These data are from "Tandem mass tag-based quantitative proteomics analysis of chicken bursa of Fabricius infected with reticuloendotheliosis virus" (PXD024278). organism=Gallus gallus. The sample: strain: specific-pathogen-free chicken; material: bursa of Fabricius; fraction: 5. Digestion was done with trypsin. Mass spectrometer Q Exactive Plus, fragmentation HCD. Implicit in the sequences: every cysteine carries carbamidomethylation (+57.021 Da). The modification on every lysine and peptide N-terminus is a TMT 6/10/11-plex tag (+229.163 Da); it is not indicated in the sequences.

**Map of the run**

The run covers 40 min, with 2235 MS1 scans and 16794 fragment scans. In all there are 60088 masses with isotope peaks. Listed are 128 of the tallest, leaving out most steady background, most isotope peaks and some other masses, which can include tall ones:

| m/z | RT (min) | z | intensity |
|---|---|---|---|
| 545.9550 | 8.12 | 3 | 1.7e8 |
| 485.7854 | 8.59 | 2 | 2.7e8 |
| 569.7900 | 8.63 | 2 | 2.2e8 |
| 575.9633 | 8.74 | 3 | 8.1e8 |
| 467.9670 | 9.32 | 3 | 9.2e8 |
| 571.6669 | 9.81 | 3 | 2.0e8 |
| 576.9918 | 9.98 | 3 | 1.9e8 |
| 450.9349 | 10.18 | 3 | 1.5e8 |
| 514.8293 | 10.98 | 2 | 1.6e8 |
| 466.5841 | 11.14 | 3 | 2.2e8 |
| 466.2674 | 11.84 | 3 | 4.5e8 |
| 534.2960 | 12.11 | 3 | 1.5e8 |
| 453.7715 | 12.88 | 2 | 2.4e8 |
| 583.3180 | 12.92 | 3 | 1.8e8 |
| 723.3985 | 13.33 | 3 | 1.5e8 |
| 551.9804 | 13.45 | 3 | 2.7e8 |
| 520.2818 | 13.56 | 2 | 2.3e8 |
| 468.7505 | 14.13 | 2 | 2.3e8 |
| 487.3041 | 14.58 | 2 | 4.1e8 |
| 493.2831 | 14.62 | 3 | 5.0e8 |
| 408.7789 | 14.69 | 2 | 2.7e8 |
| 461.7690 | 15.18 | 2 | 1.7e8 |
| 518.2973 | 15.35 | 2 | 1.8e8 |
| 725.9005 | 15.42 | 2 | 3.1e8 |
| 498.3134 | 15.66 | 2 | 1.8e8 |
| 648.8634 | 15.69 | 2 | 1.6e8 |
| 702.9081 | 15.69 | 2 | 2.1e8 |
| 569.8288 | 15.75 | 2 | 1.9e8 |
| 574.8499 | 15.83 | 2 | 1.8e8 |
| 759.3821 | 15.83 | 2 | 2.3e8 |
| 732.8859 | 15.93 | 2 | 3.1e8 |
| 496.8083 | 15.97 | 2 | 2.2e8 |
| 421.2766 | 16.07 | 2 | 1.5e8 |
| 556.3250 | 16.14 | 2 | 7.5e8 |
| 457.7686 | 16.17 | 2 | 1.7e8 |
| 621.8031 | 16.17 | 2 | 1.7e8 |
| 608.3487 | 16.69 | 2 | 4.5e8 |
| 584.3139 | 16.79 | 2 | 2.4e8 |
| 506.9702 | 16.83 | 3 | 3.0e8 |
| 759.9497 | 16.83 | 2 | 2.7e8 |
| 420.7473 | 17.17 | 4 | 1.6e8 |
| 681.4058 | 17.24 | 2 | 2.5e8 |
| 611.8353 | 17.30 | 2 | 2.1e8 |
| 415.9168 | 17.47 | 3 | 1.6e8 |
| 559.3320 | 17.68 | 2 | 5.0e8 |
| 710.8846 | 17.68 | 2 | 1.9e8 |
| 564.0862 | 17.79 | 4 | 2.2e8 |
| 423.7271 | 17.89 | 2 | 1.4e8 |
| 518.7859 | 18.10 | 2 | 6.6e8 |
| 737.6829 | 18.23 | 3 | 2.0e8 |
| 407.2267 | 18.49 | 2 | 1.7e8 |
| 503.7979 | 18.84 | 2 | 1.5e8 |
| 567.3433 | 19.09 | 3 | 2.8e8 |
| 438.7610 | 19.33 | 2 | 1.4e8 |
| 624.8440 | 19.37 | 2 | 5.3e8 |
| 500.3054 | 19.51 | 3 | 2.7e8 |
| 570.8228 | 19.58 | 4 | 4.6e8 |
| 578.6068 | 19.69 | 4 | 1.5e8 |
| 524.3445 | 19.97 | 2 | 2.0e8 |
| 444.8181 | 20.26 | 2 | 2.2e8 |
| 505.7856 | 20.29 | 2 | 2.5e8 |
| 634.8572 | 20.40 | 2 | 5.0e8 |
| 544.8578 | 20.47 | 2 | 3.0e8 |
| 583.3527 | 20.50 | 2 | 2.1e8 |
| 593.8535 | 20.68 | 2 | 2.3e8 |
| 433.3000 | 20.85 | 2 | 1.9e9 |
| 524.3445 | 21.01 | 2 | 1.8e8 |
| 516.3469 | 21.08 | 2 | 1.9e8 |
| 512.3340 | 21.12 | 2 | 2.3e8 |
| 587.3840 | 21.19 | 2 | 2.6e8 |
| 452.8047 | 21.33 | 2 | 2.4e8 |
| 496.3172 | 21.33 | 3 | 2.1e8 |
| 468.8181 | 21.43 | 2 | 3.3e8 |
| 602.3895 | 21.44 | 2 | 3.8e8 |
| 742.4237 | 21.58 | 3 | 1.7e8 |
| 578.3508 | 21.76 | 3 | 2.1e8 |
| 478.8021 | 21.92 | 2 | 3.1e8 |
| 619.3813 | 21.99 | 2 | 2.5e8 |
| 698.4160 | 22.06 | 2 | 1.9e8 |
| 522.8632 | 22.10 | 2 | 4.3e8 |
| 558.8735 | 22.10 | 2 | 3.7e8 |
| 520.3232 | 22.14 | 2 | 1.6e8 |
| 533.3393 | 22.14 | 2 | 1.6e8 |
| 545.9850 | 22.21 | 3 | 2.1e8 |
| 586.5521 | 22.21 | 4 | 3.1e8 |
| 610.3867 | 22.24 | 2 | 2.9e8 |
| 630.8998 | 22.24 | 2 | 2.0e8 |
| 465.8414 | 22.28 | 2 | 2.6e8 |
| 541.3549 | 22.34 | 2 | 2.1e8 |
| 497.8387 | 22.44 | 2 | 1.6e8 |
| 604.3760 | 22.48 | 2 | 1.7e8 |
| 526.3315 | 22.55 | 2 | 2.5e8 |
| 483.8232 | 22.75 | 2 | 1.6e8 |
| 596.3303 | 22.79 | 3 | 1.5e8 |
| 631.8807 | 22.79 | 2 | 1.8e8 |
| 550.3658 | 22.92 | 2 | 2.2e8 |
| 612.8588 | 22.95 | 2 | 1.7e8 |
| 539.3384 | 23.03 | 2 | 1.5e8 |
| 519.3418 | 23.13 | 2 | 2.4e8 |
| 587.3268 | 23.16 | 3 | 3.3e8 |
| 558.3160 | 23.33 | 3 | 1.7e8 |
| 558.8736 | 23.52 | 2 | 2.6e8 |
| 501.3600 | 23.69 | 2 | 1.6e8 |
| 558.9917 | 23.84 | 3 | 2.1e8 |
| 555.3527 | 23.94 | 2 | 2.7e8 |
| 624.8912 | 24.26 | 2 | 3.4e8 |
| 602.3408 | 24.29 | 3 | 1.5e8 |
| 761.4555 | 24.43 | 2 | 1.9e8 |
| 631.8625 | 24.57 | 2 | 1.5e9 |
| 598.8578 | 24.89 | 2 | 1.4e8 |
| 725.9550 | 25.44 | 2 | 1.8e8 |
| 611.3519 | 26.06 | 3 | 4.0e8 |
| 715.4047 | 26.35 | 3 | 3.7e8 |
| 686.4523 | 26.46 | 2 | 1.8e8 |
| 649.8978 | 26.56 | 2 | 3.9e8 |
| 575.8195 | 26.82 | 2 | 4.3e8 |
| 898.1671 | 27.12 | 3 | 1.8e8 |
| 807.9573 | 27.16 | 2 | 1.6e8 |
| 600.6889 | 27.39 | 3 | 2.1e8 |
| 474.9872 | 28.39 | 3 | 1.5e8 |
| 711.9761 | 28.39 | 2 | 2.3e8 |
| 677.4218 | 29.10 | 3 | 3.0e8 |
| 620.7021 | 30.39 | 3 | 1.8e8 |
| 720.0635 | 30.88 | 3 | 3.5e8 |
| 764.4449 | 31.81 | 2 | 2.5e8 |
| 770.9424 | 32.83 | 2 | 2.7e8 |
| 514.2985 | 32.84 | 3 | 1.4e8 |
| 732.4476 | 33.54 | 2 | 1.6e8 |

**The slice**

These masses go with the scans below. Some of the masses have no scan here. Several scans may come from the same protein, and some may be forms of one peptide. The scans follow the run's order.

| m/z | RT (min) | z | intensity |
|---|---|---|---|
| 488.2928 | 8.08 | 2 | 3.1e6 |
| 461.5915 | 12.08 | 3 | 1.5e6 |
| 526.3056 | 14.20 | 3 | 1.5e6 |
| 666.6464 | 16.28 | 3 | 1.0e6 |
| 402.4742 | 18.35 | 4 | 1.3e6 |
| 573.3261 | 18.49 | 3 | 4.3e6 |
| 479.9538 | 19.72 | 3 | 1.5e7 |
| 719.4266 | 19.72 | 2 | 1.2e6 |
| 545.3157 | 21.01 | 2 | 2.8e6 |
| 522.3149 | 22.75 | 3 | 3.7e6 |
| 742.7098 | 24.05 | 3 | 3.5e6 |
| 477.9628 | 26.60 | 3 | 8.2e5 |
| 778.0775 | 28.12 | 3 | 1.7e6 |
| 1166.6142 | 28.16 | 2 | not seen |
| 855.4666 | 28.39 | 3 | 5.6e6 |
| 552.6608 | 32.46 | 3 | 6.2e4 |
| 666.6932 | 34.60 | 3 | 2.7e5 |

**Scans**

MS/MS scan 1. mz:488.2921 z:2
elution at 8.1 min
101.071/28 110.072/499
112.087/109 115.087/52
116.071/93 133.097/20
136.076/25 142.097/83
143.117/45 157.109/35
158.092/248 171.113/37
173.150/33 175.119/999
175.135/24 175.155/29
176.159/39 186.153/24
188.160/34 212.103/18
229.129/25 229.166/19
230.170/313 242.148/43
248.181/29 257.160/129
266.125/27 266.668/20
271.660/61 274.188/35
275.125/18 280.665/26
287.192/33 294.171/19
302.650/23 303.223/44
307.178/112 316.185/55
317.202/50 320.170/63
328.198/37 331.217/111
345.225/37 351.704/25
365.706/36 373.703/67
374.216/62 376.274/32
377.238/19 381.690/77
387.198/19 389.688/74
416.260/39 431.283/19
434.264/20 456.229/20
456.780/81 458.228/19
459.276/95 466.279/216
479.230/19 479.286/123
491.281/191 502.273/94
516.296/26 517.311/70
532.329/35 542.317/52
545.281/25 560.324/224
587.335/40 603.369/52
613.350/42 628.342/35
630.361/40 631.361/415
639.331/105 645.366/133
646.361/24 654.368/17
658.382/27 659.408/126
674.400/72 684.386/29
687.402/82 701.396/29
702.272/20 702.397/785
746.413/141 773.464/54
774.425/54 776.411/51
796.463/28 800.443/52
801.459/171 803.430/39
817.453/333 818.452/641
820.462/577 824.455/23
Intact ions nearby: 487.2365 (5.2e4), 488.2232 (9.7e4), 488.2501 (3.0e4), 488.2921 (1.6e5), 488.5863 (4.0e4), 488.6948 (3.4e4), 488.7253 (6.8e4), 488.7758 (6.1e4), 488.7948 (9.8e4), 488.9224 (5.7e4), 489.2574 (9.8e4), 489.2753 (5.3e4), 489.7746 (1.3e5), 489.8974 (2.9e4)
Call: TQTAAVR (confidence 99%)
Ions assigned: 175.119 is y1 +R | 274.188 is y2 +V | 345.225 is y3 +A | 416.260 is y4 +A | 517.311 is y5 +T | 645.366 is y6 +Q | 331.217 is b1 +T | 459.276 is b2 +Q | 560.324 is b3 +T | 631.361 is b4 +A | 702.397 is b5 +A | 801.459 is b6 +V | 157.109 is y1-18 | 158.092 is y1-17 | 257.160 is y2-17 | 328.198 is y3-17 | 628.342 is y6-17 | 542.317 is b3-18 | 613.350 is b4-18 | 684.386 is b5-18 | 303.223 is a1 | 431.283 is a2 | 532.329 is a3 | 603.369 is a4 | 674.400 is a5 | 479.286 is precursor-18(2+) | 242.148 is int(AAV) | 101.071 is imm. Q | 112.087 is imm. R-17 | 230.170 is intact tag

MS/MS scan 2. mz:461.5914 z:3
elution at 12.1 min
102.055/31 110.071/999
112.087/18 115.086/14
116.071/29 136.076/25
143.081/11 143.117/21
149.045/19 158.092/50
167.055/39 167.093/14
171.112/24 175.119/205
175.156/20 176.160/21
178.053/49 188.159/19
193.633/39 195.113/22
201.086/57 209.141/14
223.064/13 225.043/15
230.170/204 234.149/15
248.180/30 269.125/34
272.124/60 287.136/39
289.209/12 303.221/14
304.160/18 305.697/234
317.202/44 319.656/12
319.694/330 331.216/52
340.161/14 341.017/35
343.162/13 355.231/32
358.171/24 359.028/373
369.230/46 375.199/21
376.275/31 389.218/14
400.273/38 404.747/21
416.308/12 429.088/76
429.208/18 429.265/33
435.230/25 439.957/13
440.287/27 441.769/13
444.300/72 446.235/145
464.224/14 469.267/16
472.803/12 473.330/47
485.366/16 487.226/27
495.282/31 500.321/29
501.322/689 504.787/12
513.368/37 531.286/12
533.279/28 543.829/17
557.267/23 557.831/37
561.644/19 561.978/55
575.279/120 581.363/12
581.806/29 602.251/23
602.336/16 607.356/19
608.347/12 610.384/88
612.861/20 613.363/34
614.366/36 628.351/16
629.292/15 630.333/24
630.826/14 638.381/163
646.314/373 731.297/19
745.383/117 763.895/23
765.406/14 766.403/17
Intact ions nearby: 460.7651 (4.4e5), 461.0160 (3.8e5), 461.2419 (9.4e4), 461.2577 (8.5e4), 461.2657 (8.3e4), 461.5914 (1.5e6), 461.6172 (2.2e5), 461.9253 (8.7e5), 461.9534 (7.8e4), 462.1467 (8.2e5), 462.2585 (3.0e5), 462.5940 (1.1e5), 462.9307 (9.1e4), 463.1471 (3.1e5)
Call: TLGHVAEAAER (confidence 99%)
Ions assigned: 175.119 is y1 +R | 304.160 is y2 +E | 375.199 is y3 +A | 446.235 is y4 +A | 575.279 is y5 +E | 646.314 is y6 +A | 745.383 is y7 +V | 331.216 is b1 +T | 444.300 is b2 +L | 501.322 is b3 +G | 638.381 is b4 +H | 319.694 is b4(2+) | 369.230 is b5(2+) +V | 404.747 is b6(2+) +A | 469.267 is b7(2+) +E | 504.787 is b8(2+) +A | 158.092 is y1-17 | 287.136 is y2-17 | 358.171 is y3-17 | 429.208 is y4-17 | 557.267 is y5-18 | 629.292 is y6-17 | 303.221 is a1 | 416.308 is a2 | 473.330 is a3 | 610.384 is a4 | 115.086 is int(AA-28) | 143.081 is int(AA) | 143.117 is int(LG-28) | 171.112 is int(LG) | 201.086 is int(AE) | 272.124 is int(AEA) | 343.162 is int(AEAA) | 102.055 is imm. E | 110.071 is imm. H | 112.087 is imm. R-17 | 230.170 is intact tag

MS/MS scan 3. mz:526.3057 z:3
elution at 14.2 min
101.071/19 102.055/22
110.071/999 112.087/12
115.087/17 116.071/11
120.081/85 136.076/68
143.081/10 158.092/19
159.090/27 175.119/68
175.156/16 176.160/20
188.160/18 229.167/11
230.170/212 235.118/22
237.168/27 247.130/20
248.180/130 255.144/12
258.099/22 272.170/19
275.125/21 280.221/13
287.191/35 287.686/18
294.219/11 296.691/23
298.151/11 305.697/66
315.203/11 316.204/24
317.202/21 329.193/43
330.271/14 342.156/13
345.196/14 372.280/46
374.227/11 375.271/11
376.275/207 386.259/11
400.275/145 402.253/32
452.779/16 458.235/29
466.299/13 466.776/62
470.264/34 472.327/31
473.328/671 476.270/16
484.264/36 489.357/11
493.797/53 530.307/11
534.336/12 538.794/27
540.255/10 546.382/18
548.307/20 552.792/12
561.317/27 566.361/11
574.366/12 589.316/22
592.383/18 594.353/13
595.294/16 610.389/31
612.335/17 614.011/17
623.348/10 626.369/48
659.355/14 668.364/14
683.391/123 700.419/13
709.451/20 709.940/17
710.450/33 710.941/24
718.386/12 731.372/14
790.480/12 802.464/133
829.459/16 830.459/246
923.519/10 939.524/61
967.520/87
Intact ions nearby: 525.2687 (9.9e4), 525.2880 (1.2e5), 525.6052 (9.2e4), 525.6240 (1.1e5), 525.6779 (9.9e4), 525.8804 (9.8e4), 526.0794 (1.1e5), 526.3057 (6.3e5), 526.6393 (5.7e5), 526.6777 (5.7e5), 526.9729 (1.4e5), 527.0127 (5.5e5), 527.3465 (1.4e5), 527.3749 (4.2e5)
Call: GLPEGFHHPK (confidence 99%)
Ions assigned: 376.275 is y1 +K | 473.328 is y2 +P | 237.168 is y2(2+) | 610.389 is y3 +H | 305.697 is y3(2+) | 374.227 is y4(2+) +H | 476.270 is y6(2+) +GF | 589.316 is y8(2+) +PE | 287.191 is b1 +G | 400.275 is b2 +L | 626.369 is b4 +PE | 683.391 is b5 +G | 830.459 is b6 +F | 967.520 is b7 +H | 484.264 is b7(2+) | 552.792 is b8(2+) +H | 372.280 is a2 | 802.464 is a6 | 939.524 is a7 | 235.118 is int(HP) | 247.130 is int(HH-28) | 275.125 is int(HH) | 342.156 is int(GFH) | 102.055 is imm. E | 110.071 is imm. H | 120.081 is imm. F | 230.170 is intact tag

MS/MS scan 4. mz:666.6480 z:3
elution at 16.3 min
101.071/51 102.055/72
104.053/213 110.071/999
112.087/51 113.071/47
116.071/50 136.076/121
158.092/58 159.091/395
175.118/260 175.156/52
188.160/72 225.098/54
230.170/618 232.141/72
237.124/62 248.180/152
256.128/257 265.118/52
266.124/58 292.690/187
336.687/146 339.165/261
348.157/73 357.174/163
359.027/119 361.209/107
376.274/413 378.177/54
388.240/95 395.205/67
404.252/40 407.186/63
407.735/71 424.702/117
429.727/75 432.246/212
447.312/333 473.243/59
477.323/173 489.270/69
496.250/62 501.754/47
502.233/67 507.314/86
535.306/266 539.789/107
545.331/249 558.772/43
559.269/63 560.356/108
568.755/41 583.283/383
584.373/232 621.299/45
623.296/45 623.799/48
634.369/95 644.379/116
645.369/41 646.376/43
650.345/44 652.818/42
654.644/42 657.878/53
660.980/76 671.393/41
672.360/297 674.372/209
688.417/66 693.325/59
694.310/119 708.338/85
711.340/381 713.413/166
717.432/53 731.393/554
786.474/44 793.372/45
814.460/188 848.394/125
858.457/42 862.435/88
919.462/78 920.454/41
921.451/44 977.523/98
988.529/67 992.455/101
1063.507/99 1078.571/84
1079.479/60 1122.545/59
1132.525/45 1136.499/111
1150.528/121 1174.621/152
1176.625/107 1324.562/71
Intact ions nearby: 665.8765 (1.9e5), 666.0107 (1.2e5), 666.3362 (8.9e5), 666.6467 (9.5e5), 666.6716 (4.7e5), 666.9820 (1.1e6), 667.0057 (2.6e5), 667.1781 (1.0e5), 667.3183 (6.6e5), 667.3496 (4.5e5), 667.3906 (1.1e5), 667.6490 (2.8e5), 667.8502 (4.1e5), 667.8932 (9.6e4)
Call: MALEGMGSGSHQSTYGR (confidence 99%)
Ions assigned: 175.118 is y1 +R | 232.141 is y2 +G | 395.205 is y3 +Y | 496.250 is y4 +T | 583.283 is y5 +S | 711.340 is y6 +Q | 848.394 is y7 +H | 424.702 is y7(2+) | 992.455 is y9 +GS | 1079.479 is y10 +S | 1136.499 is y11 +G | 568.755 is y11(2+) | 1324.562 is y13 +GM | 361.209 is b1 +M | 432.246 is b2 +A | 545.331 is b3 +L | 674.372 is b4 +E | 731.393 is b5 +G | 862.435 is b6 +M | 919.462 is b7 +G | 1063.507 is b9 +SG | 1150.528 is b10 +S | 708.338 is b12(2+) +HQ | 158.092 is y1-17 | 378.177 is y3-17 | 693.325 is y6-18 | 694.310 is y6-17 | 1132.525 is b10-18 | 793.372 is b14-18(2+) | 404.252 is a2 | 646.376 is a4 | 1122.545 is a10 | 660.980 is precursor-17(3+) | 225.098 is int(SH) | 237.124 is int(TY-28) | 265.118 is int(TY) | 266.124 is int(HQ) | 101.071 is imm. Q | 102.055 is imm. E | 104.053 is imm. M | 110.071 is imm. H | 112.087 is imm. R-17 | 136.076 is imm. Y | 230.170 is intact tag

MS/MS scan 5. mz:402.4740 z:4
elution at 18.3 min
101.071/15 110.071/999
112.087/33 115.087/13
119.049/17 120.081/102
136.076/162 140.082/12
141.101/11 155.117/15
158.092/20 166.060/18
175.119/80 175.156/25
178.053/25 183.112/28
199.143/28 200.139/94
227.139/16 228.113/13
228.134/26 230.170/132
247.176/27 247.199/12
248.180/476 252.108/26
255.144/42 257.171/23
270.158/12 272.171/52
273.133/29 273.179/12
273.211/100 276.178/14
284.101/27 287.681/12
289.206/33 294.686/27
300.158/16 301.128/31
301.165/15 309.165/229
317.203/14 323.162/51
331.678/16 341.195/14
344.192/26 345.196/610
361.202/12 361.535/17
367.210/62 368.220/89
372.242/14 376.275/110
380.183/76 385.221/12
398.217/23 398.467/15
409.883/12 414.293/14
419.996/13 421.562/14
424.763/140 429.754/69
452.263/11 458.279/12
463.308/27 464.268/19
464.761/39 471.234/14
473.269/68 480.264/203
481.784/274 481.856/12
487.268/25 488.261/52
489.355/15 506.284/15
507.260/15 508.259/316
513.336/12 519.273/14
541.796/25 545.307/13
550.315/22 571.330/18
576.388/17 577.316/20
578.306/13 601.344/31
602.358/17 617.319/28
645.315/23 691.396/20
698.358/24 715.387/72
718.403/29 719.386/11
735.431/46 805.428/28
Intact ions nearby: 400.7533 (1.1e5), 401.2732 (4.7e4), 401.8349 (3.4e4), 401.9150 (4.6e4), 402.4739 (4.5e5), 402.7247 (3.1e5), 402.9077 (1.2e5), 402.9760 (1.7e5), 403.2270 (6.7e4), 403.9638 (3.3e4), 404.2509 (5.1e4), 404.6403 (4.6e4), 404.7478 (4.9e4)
Call: not identified

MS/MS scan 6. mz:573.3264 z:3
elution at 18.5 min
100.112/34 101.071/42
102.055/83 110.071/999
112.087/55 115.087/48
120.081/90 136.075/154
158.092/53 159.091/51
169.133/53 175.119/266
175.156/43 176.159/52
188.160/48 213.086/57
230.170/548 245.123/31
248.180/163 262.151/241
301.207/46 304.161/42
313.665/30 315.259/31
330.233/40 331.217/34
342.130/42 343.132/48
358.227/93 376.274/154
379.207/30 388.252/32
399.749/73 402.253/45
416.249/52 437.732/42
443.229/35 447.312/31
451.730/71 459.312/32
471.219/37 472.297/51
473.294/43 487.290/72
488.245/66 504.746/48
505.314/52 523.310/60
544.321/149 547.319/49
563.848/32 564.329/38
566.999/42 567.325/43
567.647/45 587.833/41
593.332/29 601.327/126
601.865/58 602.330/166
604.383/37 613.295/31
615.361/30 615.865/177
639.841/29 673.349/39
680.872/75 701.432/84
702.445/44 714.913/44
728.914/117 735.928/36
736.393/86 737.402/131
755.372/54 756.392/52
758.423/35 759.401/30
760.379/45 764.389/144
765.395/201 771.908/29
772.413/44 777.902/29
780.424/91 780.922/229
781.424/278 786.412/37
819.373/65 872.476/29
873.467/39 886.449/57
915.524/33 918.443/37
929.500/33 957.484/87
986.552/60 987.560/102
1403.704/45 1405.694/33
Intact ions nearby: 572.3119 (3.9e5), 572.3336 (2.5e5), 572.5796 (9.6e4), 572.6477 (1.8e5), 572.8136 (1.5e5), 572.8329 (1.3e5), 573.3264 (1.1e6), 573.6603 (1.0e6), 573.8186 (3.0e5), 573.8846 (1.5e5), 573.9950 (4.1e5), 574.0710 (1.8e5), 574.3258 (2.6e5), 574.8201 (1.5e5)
Call: QWESLKPESR (confidence 99%)
Ions assigned: 175.119 is y1 +R | 262.151 is y2 +S | 488.245 is y4 +PE | 523.310 is y7(2+) +SLK | 587.833 is y8(2+) +E | 680.872 is y9(2+) +W | 358.227 is b1 +Q | 673.349 is b3 +WE | 760.379 is b4 +S | 873.467 is b5 +L | 615.865 is b6(2+) +K | 728.914 is b8(2+) +PE | 158.092 is y1-17 | 245.123 is y2-17 | 471.219 is y4-17 | 330.233 is a1 | 567.325 is precursor-18(3+) | 567.647 is precursor-17(3+) | 101.071 is imm. Q | 102.055 is imm. E | 112.087 is imm. R-17 | 159.091 is imm. W | 230.170 is intact tag

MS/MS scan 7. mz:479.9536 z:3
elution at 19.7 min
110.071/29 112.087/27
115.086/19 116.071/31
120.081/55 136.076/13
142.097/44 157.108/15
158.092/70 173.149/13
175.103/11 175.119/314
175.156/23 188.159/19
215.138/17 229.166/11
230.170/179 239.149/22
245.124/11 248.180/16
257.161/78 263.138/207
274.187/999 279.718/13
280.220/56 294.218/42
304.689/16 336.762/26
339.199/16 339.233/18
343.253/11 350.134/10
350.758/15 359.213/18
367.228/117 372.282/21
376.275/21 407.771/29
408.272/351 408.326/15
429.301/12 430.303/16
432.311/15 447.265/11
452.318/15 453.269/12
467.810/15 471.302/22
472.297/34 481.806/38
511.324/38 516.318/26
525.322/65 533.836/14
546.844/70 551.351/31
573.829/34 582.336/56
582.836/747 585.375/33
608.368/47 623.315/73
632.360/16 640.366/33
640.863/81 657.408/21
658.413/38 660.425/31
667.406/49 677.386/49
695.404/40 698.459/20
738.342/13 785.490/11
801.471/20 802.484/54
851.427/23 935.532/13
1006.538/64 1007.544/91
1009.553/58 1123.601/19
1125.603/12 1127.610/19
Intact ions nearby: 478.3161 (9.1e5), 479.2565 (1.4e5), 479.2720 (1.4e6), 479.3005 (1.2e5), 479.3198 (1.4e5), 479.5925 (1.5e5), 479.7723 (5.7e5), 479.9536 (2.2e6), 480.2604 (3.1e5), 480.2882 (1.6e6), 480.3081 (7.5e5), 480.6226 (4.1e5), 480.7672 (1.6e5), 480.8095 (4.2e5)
Call: KLDFSDVR (confidence 99%)
Ions assigned: 175.119 is y1 +R | 274.187 is y2 +V | 623.315 is y5 +FSD | 738.342 is y6 +D | 851.427 is y7 +L | 294.218 is b1(2+) +K | 350.758 is b2(2+) +L | 408.272 is b3(2+) +D | 481.806 is b4(2+) +F | 525.322 is b5(2+) +S | 582.836 is b6(2+) +D | 157.108 is y1-18 | 158.092 is y1-17 | 257.161 is y2-17 | 516.318 is b5-18(2+) | 573.829 is b6-18(2+) | 350.134 is int(DFS) | 112.087 is imm. R-17 | 120.081 is imm. F | 230.170 is intact tag

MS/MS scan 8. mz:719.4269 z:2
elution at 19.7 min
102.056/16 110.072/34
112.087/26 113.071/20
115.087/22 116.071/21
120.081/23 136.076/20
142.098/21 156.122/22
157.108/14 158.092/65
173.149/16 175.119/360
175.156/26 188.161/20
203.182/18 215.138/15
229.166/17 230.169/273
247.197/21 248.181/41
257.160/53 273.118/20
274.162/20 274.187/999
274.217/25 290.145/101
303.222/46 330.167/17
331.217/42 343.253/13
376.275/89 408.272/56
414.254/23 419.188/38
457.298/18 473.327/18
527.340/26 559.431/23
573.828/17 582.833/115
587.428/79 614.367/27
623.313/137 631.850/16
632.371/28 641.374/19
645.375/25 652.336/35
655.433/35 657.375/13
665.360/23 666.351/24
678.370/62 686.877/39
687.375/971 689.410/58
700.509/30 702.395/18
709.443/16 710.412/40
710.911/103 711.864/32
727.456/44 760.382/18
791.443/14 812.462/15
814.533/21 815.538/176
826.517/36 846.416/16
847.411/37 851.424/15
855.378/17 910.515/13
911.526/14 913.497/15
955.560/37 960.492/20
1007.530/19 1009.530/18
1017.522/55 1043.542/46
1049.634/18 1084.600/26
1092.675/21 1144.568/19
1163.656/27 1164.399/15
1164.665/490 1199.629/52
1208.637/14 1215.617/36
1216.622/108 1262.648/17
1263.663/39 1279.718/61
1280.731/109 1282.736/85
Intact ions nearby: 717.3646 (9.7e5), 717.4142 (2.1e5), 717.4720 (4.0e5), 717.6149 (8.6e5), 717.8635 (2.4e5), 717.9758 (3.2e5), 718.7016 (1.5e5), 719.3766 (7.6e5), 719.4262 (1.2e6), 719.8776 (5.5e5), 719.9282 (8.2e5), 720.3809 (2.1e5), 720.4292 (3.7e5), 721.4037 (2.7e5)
The same neutral mass as scan 7, at another charge and at about the same time. The peaks in common include scan 7's b6(2+), y1, y2, y5 and y7.
Call: KLDFSDVR (confidence 99%)
Ions assigned: 175.119 is y1 +R | 274.187 is y2 +V | 623.313 is y5 +FSD | 851.424 is y7 +LD | 587.428 is b1 +K | 700.509 is b2 +L | 815.538 is b3 +D | 1049.634 is b5 +FS | 1164.665 is b6 +D | 582.833 is b6(2+) | 632.371 is b7(2+) +V | 157.108 is y1-18 | 158.092 is y1-17 | 257.160 is y2-17 | 573.828 is b6-18(2+) | 559.431 is a1 | 710.911 is precursor-17(2+) | 112.087 is imm. R-17 | 120.081 is imm. F | 230.169 is intact tag

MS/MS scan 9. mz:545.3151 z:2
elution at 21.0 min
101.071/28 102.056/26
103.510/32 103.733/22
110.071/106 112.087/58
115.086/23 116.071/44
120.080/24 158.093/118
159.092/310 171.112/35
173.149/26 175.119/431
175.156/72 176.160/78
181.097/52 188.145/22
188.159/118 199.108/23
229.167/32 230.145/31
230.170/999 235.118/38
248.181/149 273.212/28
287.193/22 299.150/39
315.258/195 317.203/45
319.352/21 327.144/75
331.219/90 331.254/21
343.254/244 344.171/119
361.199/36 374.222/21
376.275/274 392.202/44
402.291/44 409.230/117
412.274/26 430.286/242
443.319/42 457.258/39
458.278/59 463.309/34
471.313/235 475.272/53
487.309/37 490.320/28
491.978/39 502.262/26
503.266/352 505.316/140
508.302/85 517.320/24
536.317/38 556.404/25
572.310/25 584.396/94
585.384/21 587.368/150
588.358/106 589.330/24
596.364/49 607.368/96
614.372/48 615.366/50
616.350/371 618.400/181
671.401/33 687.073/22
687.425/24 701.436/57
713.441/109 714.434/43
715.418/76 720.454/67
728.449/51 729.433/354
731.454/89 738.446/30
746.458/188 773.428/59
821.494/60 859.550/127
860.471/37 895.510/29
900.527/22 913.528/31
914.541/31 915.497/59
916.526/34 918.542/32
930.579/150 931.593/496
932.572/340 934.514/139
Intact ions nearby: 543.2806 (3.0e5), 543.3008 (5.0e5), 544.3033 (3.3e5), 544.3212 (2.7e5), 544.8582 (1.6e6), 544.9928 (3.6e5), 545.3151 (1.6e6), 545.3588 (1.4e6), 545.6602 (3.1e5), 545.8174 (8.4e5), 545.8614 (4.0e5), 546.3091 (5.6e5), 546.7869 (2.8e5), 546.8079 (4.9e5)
Call: SGEILWR (confidence 85%)
Ions assigned: 175.119 is y1 +R | 361.199 is y2 +W | 587.368 is y4 +IL | 773.428 is y6 +GE | 317.203 is b1 +S | 374.222 is b2 +G | 503.266 is b3 +E | 616.350 is b4 +I | 729.433 is b5 +L | 158.093 is y1-17 | 344.171 is y2-17 | 457.258 is y3-17 | 475.272 is a3 | 588.358 is a4 | 701.436 is a5 | 536.317 is precursor-18(2+) | 102.056 is imm. E | 112.087 is imm. R-17 | 159.092 is imm. W | 230.170 is intact tag
Apparently also in the isolation window: TVPSTPTLVVPHR/3 at m/z 544.99, with 409.230 is y3 | 430.286 is b2 | 508.302 is y4 | 607.368 is y5 | 614.372 is b4 | 715.418 is b5 | 720.454 is y6 | 821.494 is y7

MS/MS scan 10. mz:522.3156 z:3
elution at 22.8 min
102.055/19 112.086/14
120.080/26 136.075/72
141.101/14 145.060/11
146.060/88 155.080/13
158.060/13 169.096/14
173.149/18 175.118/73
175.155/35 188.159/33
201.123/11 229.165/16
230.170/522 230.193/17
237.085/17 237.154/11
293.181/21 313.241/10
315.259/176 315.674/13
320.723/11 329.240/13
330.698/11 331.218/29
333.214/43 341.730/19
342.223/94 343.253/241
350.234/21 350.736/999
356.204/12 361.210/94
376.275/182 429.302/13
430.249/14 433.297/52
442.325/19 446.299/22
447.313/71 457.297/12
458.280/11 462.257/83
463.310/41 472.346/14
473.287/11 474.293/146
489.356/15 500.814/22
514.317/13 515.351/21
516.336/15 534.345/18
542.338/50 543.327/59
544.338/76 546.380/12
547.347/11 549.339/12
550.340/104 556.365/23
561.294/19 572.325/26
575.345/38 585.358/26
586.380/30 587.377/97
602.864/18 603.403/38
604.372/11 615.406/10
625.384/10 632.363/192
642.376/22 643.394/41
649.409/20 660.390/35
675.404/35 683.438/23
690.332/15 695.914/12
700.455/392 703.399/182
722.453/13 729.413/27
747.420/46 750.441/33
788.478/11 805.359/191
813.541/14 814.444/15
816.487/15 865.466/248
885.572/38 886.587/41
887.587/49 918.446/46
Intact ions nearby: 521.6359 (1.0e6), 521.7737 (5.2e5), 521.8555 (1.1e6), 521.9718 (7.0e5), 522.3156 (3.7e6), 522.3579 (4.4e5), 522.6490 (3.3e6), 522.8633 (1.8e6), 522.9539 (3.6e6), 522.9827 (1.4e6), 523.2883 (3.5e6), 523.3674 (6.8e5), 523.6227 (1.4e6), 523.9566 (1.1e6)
Call: MLIYDPAKR (confidence 99%)
Ions assigned: 175.118 is y1 +R | 350.736 is y4(2+) +PAK | 602.864 is y8(2+) | 361.210 is b1 +M | 474.293 is b2 +L | 587.377 is b3 +I | 750.441 is b4 +Y | 865.466 is b5 +D | 695.914 is b8(2+) +PAK | 515.351 is y2-17 | 586.380 is y3-17 | 683.438 is y4-17 | 342.223 is y4-17(2+) | 333.214 is a1 | 446.299 is a2 | 141.101 is int(PA-28) | 169.096 is int(PA) | 429.302 is int(AK) | 112.086 is imm. R-17 | 136.075 is imm. Y | 230.170 is intact tag
Apparently also in the isolation window: AEMEDLVSSK/3 at m/z 522.95, with 376.275 is y1 | 430.249 is b2 | 463.310 is y2 | 550.340 is y3 | 649.409 is y4 | 690.332 is b4 | 805.359 is b5 | 918.446 is b6

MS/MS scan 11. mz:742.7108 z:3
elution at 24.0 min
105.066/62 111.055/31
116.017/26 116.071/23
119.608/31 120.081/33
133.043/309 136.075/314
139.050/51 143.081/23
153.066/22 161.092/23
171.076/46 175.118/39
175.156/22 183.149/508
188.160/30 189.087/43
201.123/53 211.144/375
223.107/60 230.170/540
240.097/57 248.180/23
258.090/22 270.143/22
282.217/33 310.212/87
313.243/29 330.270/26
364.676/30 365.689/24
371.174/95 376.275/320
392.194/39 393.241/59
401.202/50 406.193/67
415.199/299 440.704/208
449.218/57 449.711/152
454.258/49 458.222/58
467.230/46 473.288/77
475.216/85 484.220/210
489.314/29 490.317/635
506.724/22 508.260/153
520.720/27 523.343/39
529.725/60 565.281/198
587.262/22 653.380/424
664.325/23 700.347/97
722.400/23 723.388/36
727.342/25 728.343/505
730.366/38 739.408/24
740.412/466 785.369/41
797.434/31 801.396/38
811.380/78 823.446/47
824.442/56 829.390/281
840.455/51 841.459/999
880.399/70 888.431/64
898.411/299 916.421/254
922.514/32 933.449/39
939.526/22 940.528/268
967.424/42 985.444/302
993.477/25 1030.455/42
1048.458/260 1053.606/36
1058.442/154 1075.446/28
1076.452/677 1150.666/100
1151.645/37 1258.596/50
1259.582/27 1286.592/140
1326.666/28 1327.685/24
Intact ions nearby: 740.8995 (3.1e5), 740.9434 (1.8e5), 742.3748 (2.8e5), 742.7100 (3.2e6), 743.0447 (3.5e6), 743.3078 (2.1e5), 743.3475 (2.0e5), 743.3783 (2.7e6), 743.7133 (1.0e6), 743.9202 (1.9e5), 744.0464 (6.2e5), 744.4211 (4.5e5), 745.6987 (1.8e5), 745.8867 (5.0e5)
Call: YDGYTSCPLVTSYNK (confidence 99%)
Ions assigned: 376.275 is y1 +K | 490.317 is y2 +N | 653.380 is y3 +Y | 740.412 is y4 +S | 841.459 is y5 +T | 940.528 is y6 +V | 1053.606 is y7 +L | 1150.666 is y8 +P | 508.260 is b2 +YD | 565.281 is b3 +G | 728.343 is b4 +Y | 829.390 is b5 +T | 916.421 is b6 +S | 1076.452 is b7 +C | 1286.592 is b9 +PL | 473.288 is y2-17 | 722.400 is y4-18 | 723.388 is y4-17 | 823.446 is y5-18 | 922.514 is y6-18 | 811.380 is b5-18 | 898.411 is b6-18 | 1058.442 is b7-18 | 700.347 is a4 | 801.396 is a5 | 888.431 is a6 | 1048.458 is a7 | 1258.596 is a9 | 161.092 is int(TS-28) | 171.076 is int(TS-18) | 183.149 is int(PL-28) | 189.087 is int(TS) | 201.123 is int(VT) | 211.144 is int(PL) | 258.090 is int(CP) | 310.212 is int(PLV) | 371.174 is int(CPL) | 133.043 is imm. C(cam) | 136.075 is imm. Y | 230.170 is intact tag

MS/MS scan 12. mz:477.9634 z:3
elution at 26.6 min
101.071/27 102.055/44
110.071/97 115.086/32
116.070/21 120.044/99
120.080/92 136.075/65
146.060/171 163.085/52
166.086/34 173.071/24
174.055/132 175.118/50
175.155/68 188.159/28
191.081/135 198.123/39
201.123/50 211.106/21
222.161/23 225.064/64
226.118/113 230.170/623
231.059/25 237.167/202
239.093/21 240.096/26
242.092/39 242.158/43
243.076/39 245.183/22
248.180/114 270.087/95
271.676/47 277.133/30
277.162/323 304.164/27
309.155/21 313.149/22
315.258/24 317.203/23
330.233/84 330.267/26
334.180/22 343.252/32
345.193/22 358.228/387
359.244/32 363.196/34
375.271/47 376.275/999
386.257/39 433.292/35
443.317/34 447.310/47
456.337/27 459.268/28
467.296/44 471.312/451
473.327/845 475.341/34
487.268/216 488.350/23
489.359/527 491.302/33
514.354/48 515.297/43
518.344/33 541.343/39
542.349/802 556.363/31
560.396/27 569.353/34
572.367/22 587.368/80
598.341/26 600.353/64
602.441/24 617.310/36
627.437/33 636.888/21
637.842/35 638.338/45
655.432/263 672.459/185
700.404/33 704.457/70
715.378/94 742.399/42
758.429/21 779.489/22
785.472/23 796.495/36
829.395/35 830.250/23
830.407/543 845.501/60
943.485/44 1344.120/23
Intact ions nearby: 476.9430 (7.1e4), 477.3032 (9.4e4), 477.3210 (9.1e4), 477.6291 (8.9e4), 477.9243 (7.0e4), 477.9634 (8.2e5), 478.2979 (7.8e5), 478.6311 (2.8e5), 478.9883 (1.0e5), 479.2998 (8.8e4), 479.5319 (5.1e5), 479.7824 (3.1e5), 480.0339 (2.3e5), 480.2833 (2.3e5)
Call: unknown

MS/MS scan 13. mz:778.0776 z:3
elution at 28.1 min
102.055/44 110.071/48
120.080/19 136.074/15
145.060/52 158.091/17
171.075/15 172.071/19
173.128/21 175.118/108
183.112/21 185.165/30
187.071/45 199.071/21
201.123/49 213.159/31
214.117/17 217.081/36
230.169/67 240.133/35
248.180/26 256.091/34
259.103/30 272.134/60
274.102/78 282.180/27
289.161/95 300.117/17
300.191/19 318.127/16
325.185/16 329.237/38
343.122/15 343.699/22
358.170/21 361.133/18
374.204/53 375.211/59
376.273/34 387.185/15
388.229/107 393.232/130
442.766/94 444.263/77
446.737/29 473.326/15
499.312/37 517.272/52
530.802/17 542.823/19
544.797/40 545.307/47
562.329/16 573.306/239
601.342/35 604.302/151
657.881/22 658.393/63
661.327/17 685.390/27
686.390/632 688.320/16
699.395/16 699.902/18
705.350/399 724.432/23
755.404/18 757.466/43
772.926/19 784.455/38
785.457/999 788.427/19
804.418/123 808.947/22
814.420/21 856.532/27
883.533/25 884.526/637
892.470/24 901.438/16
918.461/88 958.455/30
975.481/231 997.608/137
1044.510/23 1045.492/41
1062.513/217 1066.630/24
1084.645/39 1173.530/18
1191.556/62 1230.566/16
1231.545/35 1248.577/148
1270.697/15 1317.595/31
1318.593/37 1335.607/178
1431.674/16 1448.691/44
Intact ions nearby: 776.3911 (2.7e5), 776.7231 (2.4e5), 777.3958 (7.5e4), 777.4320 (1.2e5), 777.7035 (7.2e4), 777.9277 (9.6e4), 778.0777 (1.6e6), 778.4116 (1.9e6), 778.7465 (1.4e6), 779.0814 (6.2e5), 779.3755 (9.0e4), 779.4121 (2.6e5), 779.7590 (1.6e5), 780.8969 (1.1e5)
Call: VDEIVVLSGESGNVTSEVNR (confidence 99%)
Ions assigned: 175.118 is y1 +R | 289.161 is y2 +N | 388.229 is y3 +V | 517.272 is y4 +E | 604.302 is y5 +S | 705.350 is y6 +T | 804.418 is y7 +V | 918.461 is y8 +N | 975.481 is y9 +G | 1062.513 is y10 +S | 1191.556 is y11 +E | 1248.577 is y12 +G | 1335.607 is y13 +S | 1448.691 is y14 +L | 329.237 is b1 +V | 444.263 is b2 +D | 573.306 is b3 +E | 686.390 is b4 +I | 785.457 is b5 +V | 884.526 is b6 +V | 997.608 is b7 +L | 1084.645 is b8 +S | 1270.697 is b10 +GE | 158.091 is y1-17 | 272.134 is y2-17 | 688.320 is y6-17 | 901.438 is y8-17 | 958.455 is y9-17 | 1044.510 is y10-18 | 1045.492 is y10-17 | 1230.566 is y12-18 | 1231.545 is y12-17 | 1317.595 is y13-18 | 1318.593 is y13-17 | 1431.674 is y14-17 | 1066.630 is b8-18 | 545.307 is a3 | 658.393 is a4 | 757.466 is a5 | 856.532 is a6 | 145.060 is int(SG) | 172.071 is int(GN) | 173.128 is int(LS-28) | 183.112 is int(LS-18) | 185.165 is int(IV-28) | 187.071 is int(GE) | 199.071 is int(ES-18) | 201.123 is int(LS) | 213.159 is int(IV) | 214.117 is int(NV) | 217.081 is int(ES) | 256.091 is int(SGE-18) | 259.103 is int(SGN) | 274.102 is int(SGE) | 282.180 is int(VLS-18) | 300.117 is int(TSE-18) | 300.191 is int(VLS) | 318.127 is int(TSE) | 358.170 is int(SGNV) | 361.133 is int(SGES) | 387.185 is int(LSGE) | 102.055 is imm. E | 230.169 is intact tag

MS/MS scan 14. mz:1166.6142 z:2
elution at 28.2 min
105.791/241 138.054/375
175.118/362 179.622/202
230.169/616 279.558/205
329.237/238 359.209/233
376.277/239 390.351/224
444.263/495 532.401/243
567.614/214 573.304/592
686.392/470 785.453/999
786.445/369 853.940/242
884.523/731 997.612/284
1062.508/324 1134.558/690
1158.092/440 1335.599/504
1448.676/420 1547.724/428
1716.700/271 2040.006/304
Same neutral mass as scan 13, at another charge and at about the same time. Shared peaks include that scan's b4, b5, b6, b7, y1, y10, y13 and y14.
Call: VDEIVVLSGESGNVTSEVNR (confidence 90%)
Ions assigned: 175.118 is y1 +R | 1062.508 is y10 | 1335.599 is y13 +SGE | 1448.676 is y14 +L | 329.237 is b1 +V | 444.263 is b2 +D | 573.304 is b3 +E | 686.392 is b4 +I | 785.453 is b5 +V | 884.523 is b6 +V | 997.612 is b7 +L | 1158.092 is precursor-17(2+) | 230.169 is intact tag

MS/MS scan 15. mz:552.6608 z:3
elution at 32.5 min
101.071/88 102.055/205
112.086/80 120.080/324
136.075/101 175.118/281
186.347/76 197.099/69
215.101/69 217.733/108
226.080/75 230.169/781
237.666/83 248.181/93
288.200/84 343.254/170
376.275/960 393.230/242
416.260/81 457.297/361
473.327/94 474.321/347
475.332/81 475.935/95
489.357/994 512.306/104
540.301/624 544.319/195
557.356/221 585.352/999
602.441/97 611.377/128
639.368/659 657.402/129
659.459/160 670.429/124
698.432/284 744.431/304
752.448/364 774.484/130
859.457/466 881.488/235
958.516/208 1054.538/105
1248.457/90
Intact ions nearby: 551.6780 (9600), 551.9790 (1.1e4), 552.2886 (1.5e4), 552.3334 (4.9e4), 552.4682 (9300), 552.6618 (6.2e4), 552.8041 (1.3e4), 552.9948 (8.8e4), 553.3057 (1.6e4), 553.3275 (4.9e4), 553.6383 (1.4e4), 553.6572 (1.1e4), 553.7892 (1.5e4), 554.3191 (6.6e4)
Call: LNQLVN[Deamidated]SLQQLR (confidence 90%)
Ions assigned: 175.118 is y1 +R | 288.200 is y2 +L | 416.260 is y3 +Q | 544.319 is y4 +Q | 657.402 is y5 +L | 744.431 is y6 +S | 859.457 is y7 +N[Deamidated] | 958.516 is y8 +V | 343.254 is b1 +L | 457.297 is b2 +N | 585.352 is b3 +Q | 698.432 is b4 +L | 557.356 is a3 | 101.071 is imm. Q | 112.086 is imm. R-17 | 230.169 is intact tag

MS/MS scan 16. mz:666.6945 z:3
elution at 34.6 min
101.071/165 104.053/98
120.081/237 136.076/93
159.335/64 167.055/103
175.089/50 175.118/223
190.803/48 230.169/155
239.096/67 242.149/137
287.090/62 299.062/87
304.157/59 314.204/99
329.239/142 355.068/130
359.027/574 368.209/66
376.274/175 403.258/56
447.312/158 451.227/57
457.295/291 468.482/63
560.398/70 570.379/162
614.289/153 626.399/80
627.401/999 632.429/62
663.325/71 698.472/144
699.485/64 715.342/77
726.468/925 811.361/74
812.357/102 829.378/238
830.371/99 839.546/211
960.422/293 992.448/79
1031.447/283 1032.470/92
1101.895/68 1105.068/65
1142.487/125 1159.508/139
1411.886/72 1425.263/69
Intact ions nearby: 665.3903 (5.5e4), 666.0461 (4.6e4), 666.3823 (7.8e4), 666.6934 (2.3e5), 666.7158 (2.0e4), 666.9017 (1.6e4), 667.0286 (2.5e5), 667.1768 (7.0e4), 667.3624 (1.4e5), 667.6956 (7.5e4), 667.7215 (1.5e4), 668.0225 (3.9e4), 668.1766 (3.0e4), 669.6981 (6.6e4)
Call: VQLGVLQAMNTYFER (confidence 99%)
Ions assigned: 175.118 is y1 +R | 304.157 is y2 +E | 451.227 is y3 +F | 614.289 is y4 +Y | 715.342 is y5 +T | 829.378 is y6 +N | 960.422 is y7 +M | 1031.447 is y8 +A | 1159.508 is y9 +Q | 329.239 is b1 +V | 457.295 is b2 +Q | 570.379 is b3 +L | 627.401 is b4 +G | 726.468 is b5 +V | 839.546 is b6 +L | 811.361 is y6-18 | 812.357 is y6-17 | 1142.487 is y9-17 | 698.472 is a5 | 242.149 is int(QL) | 101.071 is imm. Q | 104.053 is imm. M | 120.081 is imm. F | 136.076 is imm. Y | 230.169 is intact tag

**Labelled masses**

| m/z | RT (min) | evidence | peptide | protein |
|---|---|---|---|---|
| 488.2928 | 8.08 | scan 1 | TQTAAVR | FLOT2 |
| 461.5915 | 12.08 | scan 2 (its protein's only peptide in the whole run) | TLGHVAEAAER | AADAC (rests on one peptide) |
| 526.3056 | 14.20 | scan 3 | GLPEGFHHPK | SQOR |
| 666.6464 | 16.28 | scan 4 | MALEGMGSGSHQSTYGR | EPN3 |
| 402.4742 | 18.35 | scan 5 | unknown | - |
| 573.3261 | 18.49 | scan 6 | QWESLKPESR | ECPAS |
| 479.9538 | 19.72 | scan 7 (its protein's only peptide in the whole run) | KLDFSDVR | FADD (rests on one peptide) |
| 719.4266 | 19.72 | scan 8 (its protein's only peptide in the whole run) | KLDFSDVR | FADD (rests on one peptide) |
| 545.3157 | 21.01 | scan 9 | SGEILWR | EMC1 |
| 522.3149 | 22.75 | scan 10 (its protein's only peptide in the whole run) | MLIYDPAKR | CDK1 (rests on one peptide) |
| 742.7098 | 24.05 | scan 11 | YDGYTSCPLVTSYNK | SQOR |
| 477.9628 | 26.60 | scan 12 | unknown | - |
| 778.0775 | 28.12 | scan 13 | VDEIVVLSGESGNVTSEVNR | FLOT2 |
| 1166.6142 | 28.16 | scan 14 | VDEIVVLSGESGNVTSEVNR | FLOT2 |
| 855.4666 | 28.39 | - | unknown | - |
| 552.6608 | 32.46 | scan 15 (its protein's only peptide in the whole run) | LNQLVN[Deamidated]SLQQLR | NUP214 (rests on one peptide) |
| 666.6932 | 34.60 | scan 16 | VQLGVLQAMNTYFER | ECPAS |

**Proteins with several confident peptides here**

- Scans 1, 13 and 14: 2 peptides of Flotillin (FLOT2, A0A8V1AMJ3). These scans cover residues 233-239 and 441-460 of its 491 residues.
- Scans 3 and 11: 2 peptides of Sulfide:quinone oxidoreductase, mitochondrial (SQOR, A0A8V0YSC1). These scans cover residues 156-165 and 378-392 of its 455 residues.
- Scans 6 and 16: 2 peptides of Ecm29 proteasome adaptor and scaffold (ECPAS, A0A8V0XKW3). These scans cover residues 1736-1750 and 1807-1816 of its 1849 residues.